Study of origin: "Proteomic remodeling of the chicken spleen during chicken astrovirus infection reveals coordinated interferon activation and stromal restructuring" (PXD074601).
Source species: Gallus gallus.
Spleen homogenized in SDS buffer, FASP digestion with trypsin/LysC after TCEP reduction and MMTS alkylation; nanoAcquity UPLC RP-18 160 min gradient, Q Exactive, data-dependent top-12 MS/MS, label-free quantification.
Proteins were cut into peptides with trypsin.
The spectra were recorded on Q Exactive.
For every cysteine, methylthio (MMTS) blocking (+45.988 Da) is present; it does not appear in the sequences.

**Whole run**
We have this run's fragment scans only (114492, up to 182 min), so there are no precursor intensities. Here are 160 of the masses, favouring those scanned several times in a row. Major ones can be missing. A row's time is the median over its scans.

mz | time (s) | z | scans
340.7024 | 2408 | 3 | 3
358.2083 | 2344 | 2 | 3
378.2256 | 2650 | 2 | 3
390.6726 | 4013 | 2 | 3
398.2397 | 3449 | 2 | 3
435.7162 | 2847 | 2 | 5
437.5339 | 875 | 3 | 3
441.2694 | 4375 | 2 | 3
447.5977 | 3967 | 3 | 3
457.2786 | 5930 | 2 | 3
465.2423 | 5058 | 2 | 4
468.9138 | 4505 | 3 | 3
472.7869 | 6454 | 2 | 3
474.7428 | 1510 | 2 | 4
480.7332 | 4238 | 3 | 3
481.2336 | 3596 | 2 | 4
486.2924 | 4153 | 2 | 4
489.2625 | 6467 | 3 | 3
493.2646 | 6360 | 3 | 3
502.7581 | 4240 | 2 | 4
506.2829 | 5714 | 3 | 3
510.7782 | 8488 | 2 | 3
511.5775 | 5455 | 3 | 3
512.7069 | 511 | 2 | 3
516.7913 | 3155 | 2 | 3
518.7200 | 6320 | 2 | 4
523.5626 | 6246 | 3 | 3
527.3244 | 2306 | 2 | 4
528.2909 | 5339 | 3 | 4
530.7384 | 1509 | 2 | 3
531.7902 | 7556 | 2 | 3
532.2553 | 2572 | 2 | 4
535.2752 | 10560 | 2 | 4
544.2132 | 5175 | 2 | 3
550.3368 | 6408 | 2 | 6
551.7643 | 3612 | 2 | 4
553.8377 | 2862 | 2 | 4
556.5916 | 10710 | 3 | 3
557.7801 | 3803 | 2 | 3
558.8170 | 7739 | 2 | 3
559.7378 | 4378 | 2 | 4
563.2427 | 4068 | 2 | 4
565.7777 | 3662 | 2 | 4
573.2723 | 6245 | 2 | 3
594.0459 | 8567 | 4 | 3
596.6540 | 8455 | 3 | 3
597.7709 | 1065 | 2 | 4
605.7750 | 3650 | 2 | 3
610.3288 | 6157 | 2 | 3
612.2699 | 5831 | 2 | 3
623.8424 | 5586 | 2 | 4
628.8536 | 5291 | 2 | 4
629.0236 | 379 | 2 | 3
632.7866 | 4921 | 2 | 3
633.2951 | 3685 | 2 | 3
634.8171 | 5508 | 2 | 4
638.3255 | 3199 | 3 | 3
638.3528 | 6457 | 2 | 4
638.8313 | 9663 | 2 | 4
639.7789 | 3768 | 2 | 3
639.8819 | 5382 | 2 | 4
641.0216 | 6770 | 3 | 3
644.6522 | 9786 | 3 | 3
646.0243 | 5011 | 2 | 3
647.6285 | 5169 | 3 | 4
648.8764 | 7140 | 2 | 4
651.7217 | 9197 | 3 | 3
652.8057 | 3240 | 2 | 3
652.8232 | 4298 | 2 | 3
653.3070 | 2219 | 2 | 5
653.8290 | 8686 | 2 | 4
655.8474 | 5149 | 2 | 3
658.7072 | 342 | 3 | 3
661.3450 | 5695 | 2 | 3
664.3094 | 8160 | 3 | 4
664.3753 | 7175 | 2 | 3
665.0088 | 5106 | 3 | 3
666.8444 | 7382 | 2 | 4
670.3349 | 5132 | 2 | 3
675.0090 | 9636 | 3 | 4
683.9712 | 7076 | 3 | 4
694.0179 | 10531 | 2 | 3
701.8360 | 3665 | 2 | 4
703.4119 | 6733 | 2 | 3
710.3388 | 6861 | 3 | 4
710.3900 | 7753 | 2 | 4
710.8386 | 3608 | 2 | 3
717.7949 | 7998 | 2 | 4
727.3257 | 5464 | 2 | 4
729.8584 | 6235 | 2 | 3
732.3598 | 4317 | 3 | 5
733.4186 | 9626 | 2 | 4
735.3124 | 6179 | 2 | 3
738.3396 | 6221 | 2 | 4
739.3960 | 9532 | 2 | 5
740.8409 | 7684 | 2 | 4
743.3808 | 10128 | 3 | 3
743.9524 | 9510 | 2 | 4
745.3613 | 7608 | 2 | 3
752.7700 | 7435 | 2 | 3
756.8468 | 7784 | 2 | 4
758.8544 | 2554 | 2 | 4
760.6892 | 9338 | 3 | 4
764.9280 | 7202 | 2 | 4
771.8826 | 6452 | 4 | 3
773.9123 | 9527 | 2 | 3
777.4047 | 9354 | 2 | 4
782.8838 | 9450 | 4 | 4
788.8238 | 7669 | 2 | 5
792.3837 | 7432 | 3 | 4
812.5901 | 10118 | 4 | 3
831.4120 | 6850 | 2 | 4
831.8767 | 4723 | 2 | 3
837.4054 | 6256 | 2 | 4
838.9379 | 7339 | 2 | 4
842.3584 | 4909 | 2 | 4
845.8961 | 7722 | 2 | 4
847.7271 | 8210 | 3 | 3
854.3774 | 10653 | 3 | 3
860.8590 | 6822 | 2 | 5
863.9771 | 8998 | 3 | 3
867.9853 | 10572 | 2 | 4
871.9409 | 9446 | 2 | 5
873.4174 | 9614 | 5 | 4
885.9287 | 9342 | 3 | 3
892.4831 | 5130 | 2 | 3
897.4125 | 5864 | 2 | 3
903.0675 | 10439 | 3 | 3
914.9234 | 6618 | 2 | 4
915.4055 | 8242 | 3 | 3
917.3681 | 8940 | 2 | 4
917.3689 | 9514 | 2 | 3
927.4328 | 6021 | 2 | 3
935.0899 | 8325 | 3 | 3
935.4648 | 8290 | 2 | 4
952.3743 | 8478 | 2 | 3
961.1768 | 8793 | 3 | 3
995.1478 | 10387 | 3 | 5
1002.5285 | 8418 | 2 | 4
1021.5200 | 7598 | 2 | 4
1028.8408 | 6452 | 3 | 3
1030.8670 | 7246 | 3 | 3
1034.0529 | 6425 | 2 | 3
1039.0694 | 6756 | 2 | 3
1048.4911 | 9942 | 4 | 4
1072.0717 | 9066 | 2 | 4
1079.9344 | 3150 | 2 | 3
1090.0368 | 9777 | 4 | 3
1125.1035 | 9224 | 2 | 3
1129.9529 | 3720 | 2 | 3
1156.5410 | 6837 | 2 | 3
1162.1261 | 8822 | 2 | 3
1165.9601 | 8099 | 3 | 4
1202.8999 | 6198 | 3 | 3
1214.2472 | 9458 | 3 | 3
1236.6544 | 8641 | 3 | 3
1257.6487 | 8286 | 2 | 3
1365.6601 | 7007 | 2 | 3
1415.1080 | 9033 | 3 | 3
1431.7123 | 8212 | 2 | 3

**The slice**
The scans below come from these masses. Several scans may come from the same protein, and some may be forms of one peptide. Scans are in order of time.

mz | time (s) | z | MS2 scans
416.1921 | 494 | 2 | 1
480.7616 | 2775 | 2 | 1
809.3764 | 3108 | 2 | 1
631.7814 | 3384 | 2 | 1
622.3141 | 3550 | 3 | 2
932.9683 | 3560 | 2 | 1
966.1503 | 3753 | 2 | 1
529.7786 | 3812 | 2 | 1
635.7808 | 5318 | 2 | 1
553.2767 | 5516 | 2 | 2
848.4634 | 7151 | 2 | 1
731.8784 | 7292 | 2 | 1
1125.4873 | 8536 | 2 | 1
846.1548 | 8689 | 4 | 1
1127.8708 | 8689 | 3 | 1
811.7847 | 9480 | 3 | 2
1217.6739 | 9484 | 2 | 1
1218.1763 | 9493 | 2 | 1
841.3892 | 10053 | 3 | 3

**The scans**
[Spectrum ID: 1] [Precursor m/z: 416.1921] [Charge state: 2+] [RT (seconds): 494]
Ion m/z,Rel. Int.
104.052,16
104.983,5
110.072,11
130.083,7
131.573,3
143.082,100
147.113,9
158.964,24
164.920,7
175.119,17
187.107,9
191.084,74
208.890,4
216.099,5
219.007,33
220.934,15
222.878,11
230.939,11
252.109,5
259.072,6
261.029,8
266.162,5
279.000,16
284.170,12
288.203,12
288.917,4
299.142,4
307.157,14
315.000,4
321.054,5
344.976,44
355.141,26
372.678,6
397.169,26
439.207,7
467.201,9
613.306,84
Ions assigned: nothing assigned
Candidate: no confident match

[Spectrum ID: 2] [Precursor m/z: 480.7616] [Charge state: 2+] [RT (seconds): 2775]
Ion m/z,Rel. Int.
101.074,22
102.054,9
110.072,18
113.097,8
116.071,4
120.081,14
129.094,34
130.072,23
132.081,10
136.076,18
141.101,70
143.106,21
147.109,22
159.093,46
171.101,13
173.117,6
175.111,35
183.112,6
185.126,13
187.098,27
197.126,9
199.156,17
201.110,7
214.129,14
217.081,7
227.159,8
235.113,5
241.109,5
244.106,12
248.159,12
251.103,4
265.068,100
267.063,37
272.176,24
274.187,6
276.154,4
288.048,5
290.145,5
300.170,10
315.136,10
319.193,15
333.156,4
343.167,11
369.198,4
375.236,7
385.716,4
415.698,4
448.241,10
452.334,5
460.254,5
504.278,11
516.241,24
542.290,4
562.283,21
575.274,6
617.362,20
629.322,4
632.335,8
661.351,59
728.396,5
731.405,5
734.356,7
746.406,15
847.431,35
Ions assigned: 248.159 = y(2), 448.241 = y(4), 562.283 = y(5), 661.351 = y(6), 847.431 = y(7), 300.170 = b(2), 272.176 = a(2), 102.054 = E immonium, 159.093 = W immonium
Candidate: IWVNEATK (near certain)
Protein: dipeptidyl-peptidase IV (DPP9, A0A3Q2U8J3)

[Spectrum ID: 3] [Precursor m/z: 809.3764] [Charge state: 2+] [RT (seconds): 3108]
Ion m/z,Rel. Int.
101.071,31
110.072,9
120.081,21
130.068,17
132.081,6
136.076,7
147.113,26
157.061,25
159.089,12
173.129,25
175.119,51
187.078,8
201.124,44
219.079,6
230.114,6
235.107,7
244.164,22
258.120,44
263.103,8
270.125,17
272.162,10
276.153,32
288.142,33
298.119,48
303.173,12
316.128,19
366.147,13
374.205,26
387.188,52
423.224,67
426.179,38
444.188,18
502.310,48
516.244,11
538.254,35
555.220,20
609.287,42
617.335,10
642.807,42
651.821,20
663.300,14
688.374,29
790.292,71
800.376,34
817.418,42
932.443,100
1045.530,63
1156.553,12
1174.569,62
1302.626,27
Ions assigned: 175.119 = y(1), 502.310 = y(4), 617.335 = y(5), 688.374 = y(6), 817.418 = y(7), 932.443 = y(8), 1045.530 = y(9), 1174.569 = y(10), 1302.626 = y(11), 651.821 = y(11)^2, 316.128 = b(2), 444.188 = b(3), 1156.553 = y(10)-H2O, 642.807 = y(11)-H2O^2, 298.119 = b(2)-H2O, 426.179 = b(3)-H2O, 555.220 = b(4)-H2O, 800.376 = p-H2O^2, 101.071 = Q immonium, 159.089 = W immonium
Candidate: EWQEIDEADKAQR (near certain)
Protein: 26S proteasome non-ATPase regulatory subunit 2 (RCJMB04_4n15, Q5ZLU4)

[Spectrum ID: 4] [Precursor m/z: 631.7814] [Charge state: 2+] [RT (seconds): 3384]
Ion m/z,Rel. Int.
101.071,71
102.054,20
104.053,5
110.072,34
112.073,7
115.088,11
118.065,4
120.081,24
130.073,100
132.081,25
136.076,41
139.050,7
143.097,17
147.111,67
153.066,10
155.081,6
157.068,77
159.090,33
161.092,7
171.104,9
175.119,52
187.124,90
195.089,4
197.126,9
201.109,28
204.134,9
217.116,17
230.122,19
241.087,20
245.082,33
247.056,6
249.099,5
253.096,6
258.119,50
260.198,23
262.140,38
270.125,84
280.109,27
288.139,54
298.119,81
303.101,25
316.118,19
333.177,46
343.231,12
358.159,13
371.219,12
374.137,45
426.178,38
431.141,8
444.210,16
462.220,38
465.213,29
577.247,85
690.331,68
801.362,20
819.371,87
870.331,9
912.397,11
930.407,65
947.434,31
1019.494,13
Relative to scan 3, this peptide measures about 355.19 Da lighter. Shifted by that mass: that scan's y(5) to 262.140 (y(2) here), y(6) to 333.177 (y(3) here), y(7) to 462.220 (y(4) here), y(8) to 577.247 (y(5) here), y(9) to 690.331 (y(6) here).
Ions assigned: 147.111 = y(1), 262.140 = y(2), 333.177 = y(3), 462.220 = y(4), 577.247 = y(5), 690.331 = y(6), 819.371 = y(7), 947.434 = y(8), 444.210 = y(4)-H2O, 801.362 = y(7)-H2O, 930.407 = y(8)-NH3, 465.213 = y(8)-H2O^2, 298.119 = b(2)-H2O, 426.178 = b(3)-H2O, 102.054 = a(1), 358.159 = int EID, 431.141 = int DEAD, 101.071 = Q immonium, 159.090 = W immonium
Candidate: EWQEIDEADK (near certain)
Protein: 26S proteasome non-ATPase regulatory subunit 2 (RCJMB04_4n15, Q5ZLU4)

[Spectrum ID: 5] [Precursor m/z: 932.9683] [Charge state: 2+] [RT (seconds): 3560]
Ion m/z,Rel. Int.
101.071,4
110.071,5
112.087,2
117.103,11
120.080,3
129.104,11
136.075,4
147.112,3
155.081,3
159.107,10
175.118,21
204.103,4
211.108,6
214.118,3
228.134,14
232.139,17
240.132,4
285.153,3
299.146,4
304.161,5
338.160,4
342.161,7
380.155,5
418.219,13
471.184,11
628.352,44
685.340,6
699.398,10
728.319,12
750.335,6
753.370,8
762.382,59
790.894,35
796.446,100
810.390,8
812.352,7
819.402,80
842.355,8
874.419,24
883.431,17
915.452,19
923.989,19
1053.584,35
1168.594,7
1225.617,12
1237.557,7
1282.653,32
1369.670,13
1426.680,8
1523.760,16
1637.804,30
Ions assigned: 175.118 = y(1), 232.139 = y(2), 418.219 = y(3), 628.352 = y(5), 699.398 = y(6), 796.446 = y(7), 1053.584 = y(9), 1168.594 = y(10), 1225.617 = y(11), 1282.653 = y(12), 1369.670 = y(13), 685.340 = y(13)^2, 1426.680 = y(14), 1523.760 = y(15), 762.382 = y(15)^2, 790.894 = y(16)^2, 1637.804 = y(17), 819.402 = y(17)^2, 883.431 = y(18)^2, 228.134 = b(2), 285.153 = b(3), 812.352 = b(10), 1237.557 = b(14), 753.370 = y(15)-H2O^2, 810.390 = y(17)-H2O^2, 874.419 = y(18)-H2O^2, 211.108 = b(2)-NH3, 155.081 = int GP, 471.184 = int PGSGGD, 101.071 = Q immonium, 112.087 = R-NH3 immonium
Candidate: VQGGPGSGGDEKPAPLWGR (near certain)
Protein: 26S proteasome non-ATPase regulatory subunit 2 (RCJMB04_4n15, Q5ZLU4)

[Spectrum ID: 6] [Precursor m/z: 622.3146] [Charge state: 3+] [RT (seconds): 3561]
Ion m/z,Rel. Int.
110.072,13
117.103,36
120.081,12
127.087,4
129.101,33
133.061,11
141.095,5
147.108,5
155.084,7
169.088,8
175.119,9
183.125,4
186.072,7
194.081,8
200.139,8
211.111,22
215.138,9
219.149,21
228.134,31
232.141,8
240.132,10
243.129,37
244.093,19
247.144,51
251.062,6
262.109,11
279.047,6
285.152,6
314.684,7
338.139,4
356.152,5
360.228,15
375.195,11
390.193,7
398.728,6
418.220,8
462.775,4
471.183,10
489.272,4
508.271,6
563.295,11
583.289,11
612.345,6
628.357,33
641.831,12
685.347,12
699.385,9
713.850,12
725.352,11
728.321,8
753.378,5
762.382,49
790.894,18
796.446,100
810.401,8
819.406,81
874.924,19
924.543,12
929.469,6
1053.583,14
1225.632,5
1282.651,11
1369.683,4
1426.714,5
The same neutral mass as scan 5, at another charge and at about the same time. Shared peaks include scan 5's y(9), y(11), y(12), y(13), y(13)^2, y(15)^2, y(16)^2 and y(17)^2.
Ions assigned: 175.119 = y(1), 232.141 = y(2), 418.220 = y(3), 628.357 = y(5), 314.684 = y(5)^2, 796.446 = y(7), 398.728 = y(7)^2, 924.543 = y(8), 462.775 = y(8)^2, 1053.583 = y(9), 1225.632 = y(11), 1282.651 = y(12), 641.831 = y(12)^2, 1369.683 = y(13), 685.347 = y(13)^2, 1426.714 = y(14), 713.850 = y(14)^2, 762.382 = y(15)^2, 790.894 = y(16)^2, 819.406 = y(17)^2, 228.134 = b(2), 285.152 = b(3), 583.289 = b(7), 753.378 = y(15)-H2O^2, 810.401 = y(17)-H2O^2, 874.924 = y(18)-NH3^2, 211.111 = b(2)-NH3, 200.139 = a(2), 471.183 = int PGSGGD
Candidate: VQGGPGSGGDEKPAPLWGR (near certain)
Protein: 26S proteasome non-ATPase regulatory subunit 2 (RCJMB04_4n15, Q5ZLU4)

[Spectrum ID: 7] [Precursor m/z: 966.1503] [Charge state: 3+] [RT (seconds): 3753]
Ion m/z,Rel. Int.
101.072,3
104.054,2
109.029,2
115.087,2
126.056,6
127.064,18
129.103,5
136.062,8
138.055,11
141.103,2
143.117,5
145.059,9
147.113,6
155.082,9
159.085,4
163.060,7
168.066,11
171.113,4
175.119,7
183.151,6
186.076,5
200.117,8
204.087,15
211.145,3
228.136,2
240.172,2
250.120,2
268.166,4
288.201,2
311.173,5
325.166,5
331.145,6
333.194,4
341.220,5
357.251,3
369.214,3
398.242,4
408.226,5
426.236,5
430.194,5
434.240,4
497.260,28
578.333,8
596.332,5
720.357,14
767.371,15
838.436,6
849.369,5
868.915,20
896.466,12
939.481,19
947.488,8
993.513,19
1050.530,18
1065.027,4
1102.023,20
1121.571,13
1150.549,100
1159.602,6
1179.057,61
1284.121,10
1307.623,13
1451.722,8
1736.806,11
Ions assigned: nothing assigned
Candidate: unassigned

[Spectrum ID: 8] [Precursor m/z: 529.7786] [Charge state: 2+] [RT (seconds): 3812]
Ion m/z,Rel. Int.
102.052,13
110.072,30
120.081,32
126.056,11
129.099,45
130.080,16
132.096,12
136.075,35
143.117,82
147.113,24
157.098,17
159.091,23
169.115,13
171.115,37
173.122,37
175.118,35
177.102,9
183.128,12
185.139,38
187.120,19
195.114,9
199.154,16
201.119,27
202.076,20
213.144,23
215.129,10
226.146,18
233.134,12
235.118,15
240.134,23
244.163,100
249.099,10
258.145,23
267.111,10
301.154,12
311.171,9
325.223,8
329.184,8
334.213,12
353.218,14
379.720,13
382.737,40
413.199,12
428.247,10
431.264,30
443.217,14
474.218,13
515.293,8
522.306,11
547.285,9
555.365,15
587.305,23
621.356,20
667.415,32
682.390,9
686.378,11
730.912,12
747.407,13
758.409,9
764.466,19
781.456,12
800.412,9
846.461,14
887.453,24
Ions assigned: 147.113 = y(1), 244.163 = y(2), 474.218 = y(4), 587.305 = y(5), 686.378 = y(6), 800.412 = y(7), 887.453 = y(8), 171.115 = b(2), 258.145 = b(3), 240.134 = b(3)-H2O, 143.117 = a(2), 301.154 = int SNV, 443.217 = int VLDD
Candidate: GLSNVLDDPK at M+1 (near certain)
Protein: dipeptidyl-peptidase IV (DPP9, A0A3Q2U8J3)

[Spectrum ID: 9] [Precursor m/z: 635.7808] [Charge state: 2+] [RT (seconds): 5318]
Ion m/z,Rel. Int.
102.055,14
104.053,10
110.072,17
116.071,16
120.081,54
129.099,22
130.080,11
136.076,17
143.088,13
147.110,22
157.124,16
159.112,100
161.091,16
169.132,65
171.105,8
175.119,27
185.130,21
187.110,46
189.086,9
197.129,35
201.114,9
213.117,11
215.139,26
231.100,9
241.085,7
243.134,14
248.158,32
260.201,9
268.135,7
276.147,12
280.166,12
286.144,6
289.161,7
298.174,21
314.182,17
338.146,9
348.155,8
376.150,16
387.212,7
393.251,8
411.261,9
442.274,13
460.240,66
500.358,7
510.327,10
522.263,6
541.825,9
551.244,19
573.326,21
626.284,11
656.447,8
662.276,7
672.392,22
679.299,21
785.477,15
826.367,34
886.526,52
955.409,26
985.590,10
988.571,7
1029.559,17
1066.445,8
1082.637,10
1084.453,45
Ions assigned: 175.119 = y(1), 289.161 = y(2), 551.244 = y(4), 679.299 = y(5), 826.367 = y(6), 955.409 = y(7), 1084.453 = y(8), 187.110 = b(2), 662.276 = y(5)-NH3, 1066.445 = y(8)-H2O, 159.112 = a(2), 102.055 = E immonium, 120.081 = F immonium
Candidate: SVEEFQCLNR (near certain)
Protein: cyclin-dependent kinase (CDC2L1, A0A8V0ZD40)
Further peaks fit a co-eluting peptide: STPVTIVLPDTK [z=2] - 189.086 = b(2), 248.158 = y(2), 460.240 = y(4), 573.326 = y(5), 672.392 = y(6), 785.477 = y(7), 886.526 = y(8), 985.590 = y(9), 1082.637 = y(10)

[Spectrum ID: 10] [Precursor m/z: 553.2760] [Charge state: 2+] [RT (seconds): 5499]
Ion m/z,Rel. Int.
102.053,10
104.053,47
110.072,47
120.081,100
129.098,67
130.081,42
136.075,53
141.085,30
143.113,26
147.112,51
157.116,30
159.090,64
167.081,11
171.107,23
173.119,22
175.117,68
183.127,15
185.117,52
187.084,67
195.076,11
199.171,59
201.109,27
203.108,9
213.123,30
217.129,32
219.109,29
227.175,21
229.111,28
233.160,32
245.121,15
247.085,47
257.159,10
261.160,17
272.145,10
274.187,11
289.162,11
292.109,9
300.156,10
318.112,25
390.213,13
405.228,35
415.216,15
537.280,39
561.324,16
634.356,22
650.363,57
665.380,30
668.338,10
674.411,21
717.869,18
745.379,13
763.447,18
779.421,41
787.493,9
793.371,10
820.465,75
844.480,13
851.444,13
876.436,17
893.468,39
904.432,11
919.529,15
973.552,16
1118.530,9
Ions assigned: 175.117 = y(1), 274.187 = y(2), 405.228 = y(3), 665.380 = y(5), 779.421 = y(6), 390.213 = y(6)^2, 893.468 = y(7), 257.159 = y(2)-NH3, 876.436 = y(7)-NH3, 195.076 = b(2)-H2O, 104.053 = M immonium, 120.081 = F immonium
Candidate: DPNNLFMVR (near certain)
Protein: 26S proteasome non-ATPase regulatory subunit 2 (RCJMB04_4n15, Q5ZLU4)
Further peaks fit a co-eluting peptide: MDAILTEAIK [z=2] - 147.112 = y(1), 318.112 = b(3), 561.324 = y(5), 674.411 = y(6), 787.493 = y(7), 973.552 = y(9)

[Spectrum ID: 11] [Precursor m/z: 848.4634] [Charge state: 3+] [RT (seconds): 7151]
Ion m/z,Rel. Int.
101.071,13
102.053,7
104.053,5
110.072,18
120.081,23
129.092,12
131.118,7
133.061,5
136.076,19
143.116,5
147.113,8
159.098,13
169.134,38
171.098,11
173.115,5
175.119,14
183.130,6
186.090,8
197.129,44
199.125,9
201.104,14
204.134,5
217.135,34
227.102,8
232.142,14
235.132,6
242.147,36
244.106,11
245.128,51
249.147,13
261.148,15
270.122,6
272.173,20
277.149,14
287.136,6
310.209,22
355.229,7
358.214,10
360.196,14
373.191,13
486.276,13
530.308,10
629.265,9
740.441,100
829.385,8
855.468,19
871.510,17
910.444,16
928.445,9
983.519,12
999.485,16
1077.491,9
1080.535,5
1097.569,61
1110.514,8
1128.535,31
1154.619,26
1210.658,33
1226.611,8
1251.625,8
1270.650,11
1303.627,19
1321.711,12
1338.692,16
Ions assigned: nothing assigned
Candidate: no reliable match
Some peaks fit a peptide that may have been co-isolated: LMIQINQDPLGIQGR [z=2] - 175.119 = y(1), 232.142 = y(2), 358.214 = b(3), 360.196 = y(3), 486.276 = b(4), 530.308 = y(5), 740.441 = y(7), 855.468 = y(8), 1097.569 = y(10), 1210.658 = y(11)

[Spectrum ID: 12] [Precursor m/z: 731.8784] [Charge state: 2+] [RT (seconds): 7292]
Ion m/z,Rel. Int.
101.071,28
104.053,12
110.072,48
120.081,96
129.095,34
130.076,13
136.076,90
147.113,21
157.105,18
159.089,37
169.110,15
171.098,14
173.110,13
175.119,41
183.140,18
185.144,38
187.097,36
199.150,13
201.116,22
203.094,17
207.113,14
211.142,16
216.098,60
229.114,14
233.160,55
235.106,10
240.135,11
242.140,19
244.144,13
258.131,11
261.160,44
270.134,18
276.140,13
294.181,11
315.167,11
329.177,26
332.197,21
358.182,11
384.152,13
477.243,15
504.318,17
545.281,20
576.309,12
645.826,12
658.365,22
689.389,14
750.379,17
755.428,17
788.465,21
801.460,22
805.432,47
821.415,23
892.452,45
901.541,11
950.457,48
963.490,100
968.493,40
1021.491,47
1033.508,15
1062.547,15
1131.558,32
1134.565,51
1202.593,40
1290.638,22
Ions assigned: 175.119 = y(1), 801.460 = y(8), 950.457 = y(9), 1021.491 = y(10), 1134.565 = y(11), 216.098 = b(3), 329.177 = b(4)
Candidate: SGALLACGIVNSGVR (very likely)
Protein: 26S proteasome non-ATPase regulatory subunit 2 (RCJMB04_4n15, Q5ZLU4)
Further peaks fit a co-eluting peptide: FLAYYFIANQGR [z=2] - 261.160 = b(2), 332.197 = b(3), 545.281 = y(5), 658.365 = y(6), 805.432 = y(7), 968.493 = y(8), 1131.558 = y(9), 1202.593 = y(10)

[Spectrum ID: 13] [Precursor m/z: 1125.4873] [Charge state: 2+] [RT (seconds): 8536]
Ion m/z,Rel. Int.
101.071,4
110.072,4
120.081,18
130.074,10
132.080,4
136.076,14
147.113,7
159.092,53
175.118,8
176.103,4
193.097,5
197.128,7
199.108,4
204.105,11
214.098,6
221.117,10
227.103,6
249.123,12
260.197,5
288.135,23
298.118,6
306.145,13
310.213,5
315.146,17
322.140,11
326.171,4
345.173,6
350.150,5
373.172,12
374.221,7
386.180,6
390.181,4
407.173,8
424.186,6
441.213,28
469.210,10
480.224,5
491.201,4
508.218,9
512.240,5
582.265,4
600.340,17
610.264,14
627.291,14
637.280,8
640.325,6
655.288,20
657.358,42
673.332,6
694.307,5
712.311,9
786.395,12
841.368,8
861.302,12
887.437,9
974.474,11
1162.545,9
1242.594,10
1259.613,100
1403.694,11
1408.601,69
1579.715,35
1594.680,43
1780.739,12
Ions assigned: 147.113 = y(1), 260.197 = y(2), 600.340 = y(5), 657.358 = y(6), 786.395 = y(7), 887.437 = y(8), 974.474 = y(9), 1162.545 = y(11), 1259.613 = y(12), 1408.601 = y(13), 1594.680 = y(14), 1780.739 = y(15), 249.123 = b(2), 306.145 = b(3), 469.210 = b(4), 655.288 = b(5), 841.368 = b(6), 640.325 = y(6)-NH3, 1242.594 = y(12)-NH3, 288.135 = b(3)-H2O, 637.280 = b(5)-H2O, 441.213 = a(4), 627.291 = a(5), 199.108 = int PT, 227.103 = int PE, 322.140 = int TGY, 350.150 = int YW, 373.172 = int PTSS, 407.173 = int GYW, 508.218 = int TGYW, 120.081 = F immonium, 136.076 = Y immonium, 159.092 = W immonium
Candidate: FTGYWWCPTSSTEGPENLK at M+1 (near certain)
Protein: dipeptidyl-peptidase IV (DPP9, A0A3Q2U8J3)

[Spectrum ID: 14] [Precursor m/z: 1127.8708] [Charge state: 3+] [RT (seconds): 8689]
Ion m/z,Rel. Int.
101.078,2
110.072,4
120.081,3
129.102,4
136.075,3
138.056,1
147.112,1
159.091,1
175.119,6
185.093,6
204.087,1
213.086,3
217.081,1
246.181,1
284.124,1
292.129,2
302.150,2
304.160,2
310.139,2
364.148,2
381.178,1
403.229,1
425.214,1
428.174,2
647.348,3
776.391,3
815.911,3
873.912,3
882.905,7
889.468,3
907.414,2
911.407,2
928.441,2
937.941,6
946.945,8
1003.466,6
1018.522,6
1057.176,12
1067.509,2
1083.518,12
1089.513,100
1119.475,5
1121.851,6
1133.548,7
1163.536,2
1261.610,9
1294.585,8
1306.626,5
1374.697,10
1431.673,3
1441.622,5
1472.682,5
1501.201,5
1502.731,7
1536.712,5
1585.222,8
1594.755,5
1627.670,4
Ions assigned: 175.119 = y(1), 304.160 = y(2), 403.229 = y(3), 647.348 = y(5), 776.391 = y(6), 889.468 = y(7), 1018.522 = y(8), 1133.548 = y(9), 1261.610 = y(10), 1374.697 = y(11), 1502.731 = y(12), 1472.682 = y(24)^2, 1501.201 = y(25)^2, 1536.712 = y(26)^2, 1057.176 = y(27)^3, 213.086 = b(2), 310.139 = b(3), 381.178 = b(4), 292.129 = b(3)-H2O, 1294.585 = b(23)-H2O^2, 185.093 = a(2), 1121.851 = p-H2O^3, 284.124 = int GPE
Candidate: DPPAGPEKEQELSEEDKQLQDELEMLVER (near certain)
Protein: 26S proteasome non-ATPase regulatory subunit 2 (RCJMB04_4n15, Q5ZLU4)

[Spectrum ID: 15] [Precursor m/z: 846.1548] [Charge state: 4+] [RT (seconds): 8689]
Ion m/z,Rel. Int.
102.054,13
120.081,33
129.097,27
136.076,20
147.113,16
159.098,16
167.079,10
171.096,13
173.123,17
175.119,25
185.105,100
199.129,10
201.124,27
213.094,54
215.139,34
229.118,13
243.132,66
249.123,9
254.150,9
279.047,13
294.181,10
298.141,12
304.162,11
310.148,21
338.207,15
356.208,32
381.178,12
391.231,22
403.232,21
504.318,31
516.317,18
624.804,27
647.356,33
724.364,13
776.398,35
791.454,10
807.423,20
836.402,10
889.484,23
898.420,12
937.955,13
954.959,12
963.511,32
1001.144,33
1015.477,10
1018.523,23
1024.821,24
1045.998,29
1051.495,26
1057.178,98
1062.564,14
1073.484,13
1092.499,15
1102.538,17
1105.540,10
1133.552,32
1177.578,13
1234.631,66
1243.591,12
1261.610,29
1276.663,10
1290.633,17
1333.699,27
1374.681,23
The same neutral mass as scan 14, in a different charge state and at about the same time. Recurring here: that scan's y(5), y(6), y(7), y(8), y(9), y(10), y(11) and y(27)^3.
Ions assigned: 175.119 = y(1), 304.162 = y(2), 403.232 = y(3), 516.317 = y(4), 647.356 = y(5), 776.398 = y(6), 889.484 = y(7), 1018.523 = y(8), 1133.552 = y(9), 1261.610 = y(10), 1374.681 = y(11), 937.955 = y(15)^2, 1045.998 = y(17)^2, 1102.538 = y(18)^2, 1001.144 = y(25)^3, 1024.821 = y(26)^3, 1057.178 = y(27)^3, 381.178 = b(4), 1243.591 = y(10)-H2O, 807.423 = y(13)-NH3^2, 102.054 = E immonium
Candidate: DPPAGPEKEQELSEEDKQLQDELEMLVER (near certain)
Protein: 26S proteasome non-ATPase regulatory subunit 2 (RCJMB04_4n15, Q5ZLU4)

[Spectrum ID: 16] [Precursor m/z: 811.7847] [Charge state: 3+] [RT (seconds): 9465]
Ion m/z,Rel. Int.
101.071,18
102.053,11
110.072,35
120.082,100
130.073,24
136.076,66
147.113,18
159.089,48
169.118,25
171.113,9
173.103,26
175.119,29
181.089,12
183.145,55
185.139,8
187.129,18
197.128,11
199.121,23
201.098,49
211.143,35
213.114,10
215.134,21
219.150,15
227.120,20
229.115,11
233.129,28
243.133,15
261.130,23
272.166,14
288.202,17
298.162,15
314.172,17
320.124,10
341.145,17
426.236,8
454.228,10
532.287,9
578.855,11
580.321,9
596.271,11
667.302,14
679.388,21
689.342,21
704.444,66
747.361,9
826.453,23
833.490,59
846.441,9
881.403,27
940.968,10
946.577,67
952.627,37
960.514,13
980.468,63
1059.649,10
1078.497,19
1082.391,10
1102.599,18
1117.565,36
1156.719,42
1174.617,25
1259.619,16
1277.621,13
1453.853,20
Ions assigned: 175.119 = y(1), 288.202 = y(2), 704.444 = y(6), 833.490 = y(7), 946.577 = y(8), 1059.649 = y(9), 1156.719 = y(10), 578.855 = y(10)^2, 1453.853 = y(13), 314.172 = b(3), 881.403 = b(8), 980.468 = b(9), 1277.621 = b(12), 1259.619 = b(12)-H2O, 110.072 = H immonium, 120.082 = F immonium
Candidate: AELATEEHVPVTPILEGFVILR (very likely)
Protein: 26S proteasome non-ATPase regulatory subunit 2 (RCJMB04_4n15, Q5ZLU4)

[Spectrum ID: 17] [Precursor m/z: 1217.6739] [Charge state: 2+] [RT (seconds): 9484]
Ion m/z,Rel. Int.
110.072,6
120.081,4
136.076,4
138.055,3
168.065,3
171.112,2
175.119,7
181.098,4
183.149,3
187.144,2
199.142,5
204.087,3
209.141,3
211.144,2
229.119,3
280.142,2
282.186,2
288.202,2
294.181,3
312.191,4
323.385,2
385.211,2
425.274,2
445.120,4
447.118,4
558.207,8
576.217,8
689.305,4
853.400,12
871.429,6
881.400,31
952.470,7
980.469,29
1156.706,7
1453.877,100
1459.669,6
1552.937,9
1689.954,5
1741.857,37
Ions assigned: 175.119 = y(1), 288.202 = y(2), 1156.706 = y(10), 1453.877 = y(13), 1552.937 = y(14), 385.211 = b(4), 881.400 = b(8), 980.469 = b(9), 853.400 = a(8), 952.470 = a(9), 183.149 = int PI-CO, 211.144 = int PI, 294.181 = int TPI-H2O, 312.191 = int TPI, 425.274 = int TPIL, 110.072 = H immonium, 120.081 = F immonium
Candidate: AELATEEHVPVTPILEGFVILR at M+1 (very likely)
Protein: 26S proteasome non-ATPase regulatory subunit 2 (RCJMB04_4n15, Q5ZLU4)

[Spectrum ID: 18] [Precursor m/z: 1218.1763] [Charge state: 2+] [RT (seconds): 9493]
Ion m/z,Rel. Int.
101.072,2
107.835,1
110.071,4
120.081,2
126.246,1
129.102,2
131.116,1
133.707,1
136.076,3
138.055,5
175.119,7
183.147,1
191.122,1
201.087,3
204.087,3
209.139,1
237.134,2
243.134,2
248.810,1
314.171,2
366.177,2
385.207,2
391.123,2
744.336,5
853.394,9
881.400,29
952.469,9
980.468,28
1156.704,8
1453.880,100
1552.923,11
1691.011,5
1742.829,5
Ions assigned: 175.119 = y(1), 1156.704 = y(10), 1453.880 = y(13), 201.087 = b(2), 314.171 = b(3), 385.207 = b(4), 744.336 = b(7), 881.400 = b(8), 980.468 = b(9), 952.469 = a(9), 209.139 = int HV-CO, 237.134 = int HV, 243.134 = int EL, 366.177 = int EHV, 110.071 = H immonium, 120.081 = F immonium
Candidate: AELATEEHVPVTPILEGFVILR at M+2 (very likely)
Protein: 26S proteasome non-ATPase regulatory subunit 2 (RCJMB04_4n15, Q5ZLU4)

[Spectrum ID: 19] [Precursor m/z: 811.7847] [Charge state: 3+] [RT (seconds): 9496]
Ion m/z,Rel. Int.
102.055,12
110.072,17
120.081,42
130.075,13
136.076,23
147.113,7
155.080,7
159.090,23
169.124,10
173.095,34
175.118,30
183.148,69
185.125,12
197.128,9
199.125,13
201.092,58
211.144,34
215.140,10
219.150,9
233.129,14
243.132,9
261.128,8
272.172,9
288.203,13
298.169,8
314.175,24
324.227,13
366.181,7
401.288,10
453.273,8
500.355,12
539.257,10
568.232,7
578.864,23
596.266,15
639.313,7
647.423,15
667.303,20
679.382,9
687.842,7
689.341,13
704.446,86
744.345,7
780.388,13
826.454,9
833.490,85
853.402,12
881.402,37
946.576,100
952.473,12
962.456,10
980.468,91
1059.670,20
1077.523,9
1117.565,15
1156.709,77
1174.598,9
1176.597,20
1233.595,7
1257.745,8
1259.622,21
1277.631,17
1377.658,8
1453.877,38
Same precursor as scan 16. Shared peaks include that scan's y(2), y(6), y(7), y(8), y(9), y(10), y(10)^2 and y(13).
Ions assigned: 175.118 = y(1), 288.203 = y(2), 401.288 = y(3), 500.355 = y(4), 647.423 = y(5), 704.446 = y(6), 833.490 = y(7), 946.576 = y(8), 1059.670 = y(9), 1156.709 = y(10), 578.864 = y(10)^2, 1257.745 = y(11), 1453.877 = y(13), 314.175 = b(3), 744.345 = b(7), 881.402 = b(8), 980.468 = b(9), 1077.523 = b(10), 539.257 = b(10)^2, 1176.597 = b(11), 1277.631 = b(12), 639.313 = b(12)^2, 687.842 = b(13)^2, 962.456 = b(9)-H2O, 1259.622 = b(12)-H2O, 173.095 = a(2), 853.402 = a(8), 952.473 = a(9), 183.148 = int PI-CO, 197.128 = int VP, 211.144 = int PI, 215.140 = int EL-CO, 243.132 = int EL, 324.227 = int PIL, 453.273 = int PILE, 102.055 = E immonium, 110.072 = H immonium, 120.081 = F immonium
Candidate: AELATEEHVPVTPILEGFVILR (near certain)
Protein: 26S proteasome non-ATPase regulatory subunit 2 (RCJMB04_4n15, Q5ZLU4)

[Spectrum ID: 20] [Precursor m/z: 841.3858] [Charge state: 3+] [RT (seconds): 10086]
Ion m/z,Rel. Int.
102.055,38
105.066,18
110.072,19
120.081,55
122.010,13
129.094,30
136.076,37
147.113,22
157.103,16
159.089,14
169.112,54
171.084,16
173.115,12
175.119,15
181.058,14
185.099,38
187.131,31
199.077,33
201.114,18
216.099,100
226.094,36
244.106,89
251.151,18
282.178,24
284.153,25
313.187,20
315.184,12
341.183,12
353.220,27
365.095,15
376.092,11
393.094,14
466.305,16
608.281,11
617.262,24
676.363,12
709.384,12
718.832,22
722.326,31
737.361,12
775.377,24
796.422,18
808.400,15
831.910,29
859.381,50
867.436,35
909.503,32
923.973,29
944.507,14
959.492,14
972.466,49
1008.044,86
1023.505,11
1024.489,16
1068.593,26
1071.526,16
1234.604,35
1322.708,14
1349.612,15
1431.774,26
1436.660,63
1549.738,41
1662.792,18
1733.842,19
Ions assigned: 175.119 = y(1), 608.281 = y(5), 722.326 = y(6), 859.381 = y(7), 972.466 = y(8), 1071.526 = y(9), 1234.604 = y(10), 1349.612 = y(11), 1436.660 = y(12), 718.832 = y(12)^2, 1549.738 = y(13), 775.377 = y(13)^2, 831.910 = y(14)^2, 1733.842 = y(15), 867.436 = y(15)^2, 923.973 = y(16)^2, 959.492 = y(17)^2, 393.094 = b(3), 216.099 = a(2), 365.095 = a(3), 282.178 = int PAL, 353.220 = int PALA, 102.055 = E immonium, 110.072 = H immonium, 136.076 = Y immonium
Candidate: NECDPALALLSDYVLHNSNTMR (near certain)
Protein: 26S proteasome non-ATPase regulatory subunit 2 (RCJMB04_4n15, Q5ZLU4)

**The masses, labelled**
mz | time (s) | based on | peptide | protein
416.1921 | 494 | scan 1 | unknown | -
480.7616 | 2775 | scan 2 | IWVNEATK | DPP9
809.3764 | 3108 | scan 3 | EWQEIDEADKAQR | 26S proteasome non-ATPase regulatory subunit 2 (Q5ZLU4)
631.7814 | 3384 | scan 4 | EWQEIDEADK | 26S proteasome non-ATPase regulatory subunit 2 (Q5ZLU4)
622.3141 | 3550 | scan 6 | VQGGPGSGGDEKPAPLWGR | 26S proteasome non-ATPase regulatory subunit 2 (Q5ZLU4)
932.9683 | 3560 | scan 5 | VQGGPGSGGDEKPAPLWGR | 26S proteasome non-ATPase regulatory subunit 2 (Q5ZLU4)
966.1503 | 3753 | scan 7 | unknown | -
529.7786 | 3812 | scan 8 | GLSNVLDDPK at M+1 | DPP9
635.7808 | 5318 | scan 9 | SVEEFQCLNR | CDC2L1
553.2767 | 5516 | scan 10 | DPNNLFMVR | 26S proteasome non-ATPase regulatory subunit 2 (Q5ZLU4)
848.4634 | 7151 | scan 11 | unknown | -
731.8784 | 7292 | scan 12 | SGALLACGIVNSGVR | 26S proteasome non-ATPase regulatory subunit 2 (Q5ZLU4)
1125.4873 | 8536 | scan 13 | FTGYWWCPTSSTEGPENLK at M+1 | DPP9
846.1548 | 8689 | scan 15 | DPPAGPEKEQELSEEDKQLQDELEMLVER | 26S proteasome non-ATPase regulatory subunit 2 (Q5ZLU4)
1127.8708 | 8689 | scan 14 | DPPAGPEKEQELSEEDKQLQDELEMLVER | 26S proteasome non-ATPase regulatory subunit 2 (Q5ZLU4)
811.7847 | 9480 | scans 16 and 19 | AELATEEHVPVTPILEGFVILR | 26S proteasome non-ATPase regulatory subunit 2 (Q5ZLU4)
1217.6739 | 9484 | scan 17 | AELATEEHVPVTPILEGFVILR at M+1 | 26S proteasome non-ATPase regulatory subunit 2 (Q5ZLU4)
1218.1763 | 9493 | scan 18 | AELATEEHVPVTPILEGFVILR at M+2 | 26S proteasome non-ATPase regulatory subunit 2 (Q5ZLU4)
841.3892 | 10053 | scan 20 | NECDPALALLSDYVLHNSNTMR | 26S proteasome non-ATPase regulatory subunit 2 (Q5ZLU4)

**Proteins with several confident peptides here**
- Scans 2, 8 and 13: 3 peptides of dipeptidyl-peptidase IV (DPP9, A0A3Q2U8J3). These scans cover residues 255-264, 280-298 and 572-579 of its 931 residues.
- Scans 3, 4, 5, 6, 10, 12, 14, 15, 16, 17, 18, 19 and 20: 8 peptides of 26S proteasome non-ATPase regulatory subunit 2 (RCJMB04_4n15, Q5ZLU4). These scans cover residues 12-30, 34-62, 169-181, 442-478, 755-763 and 880-901 of its 908 residues.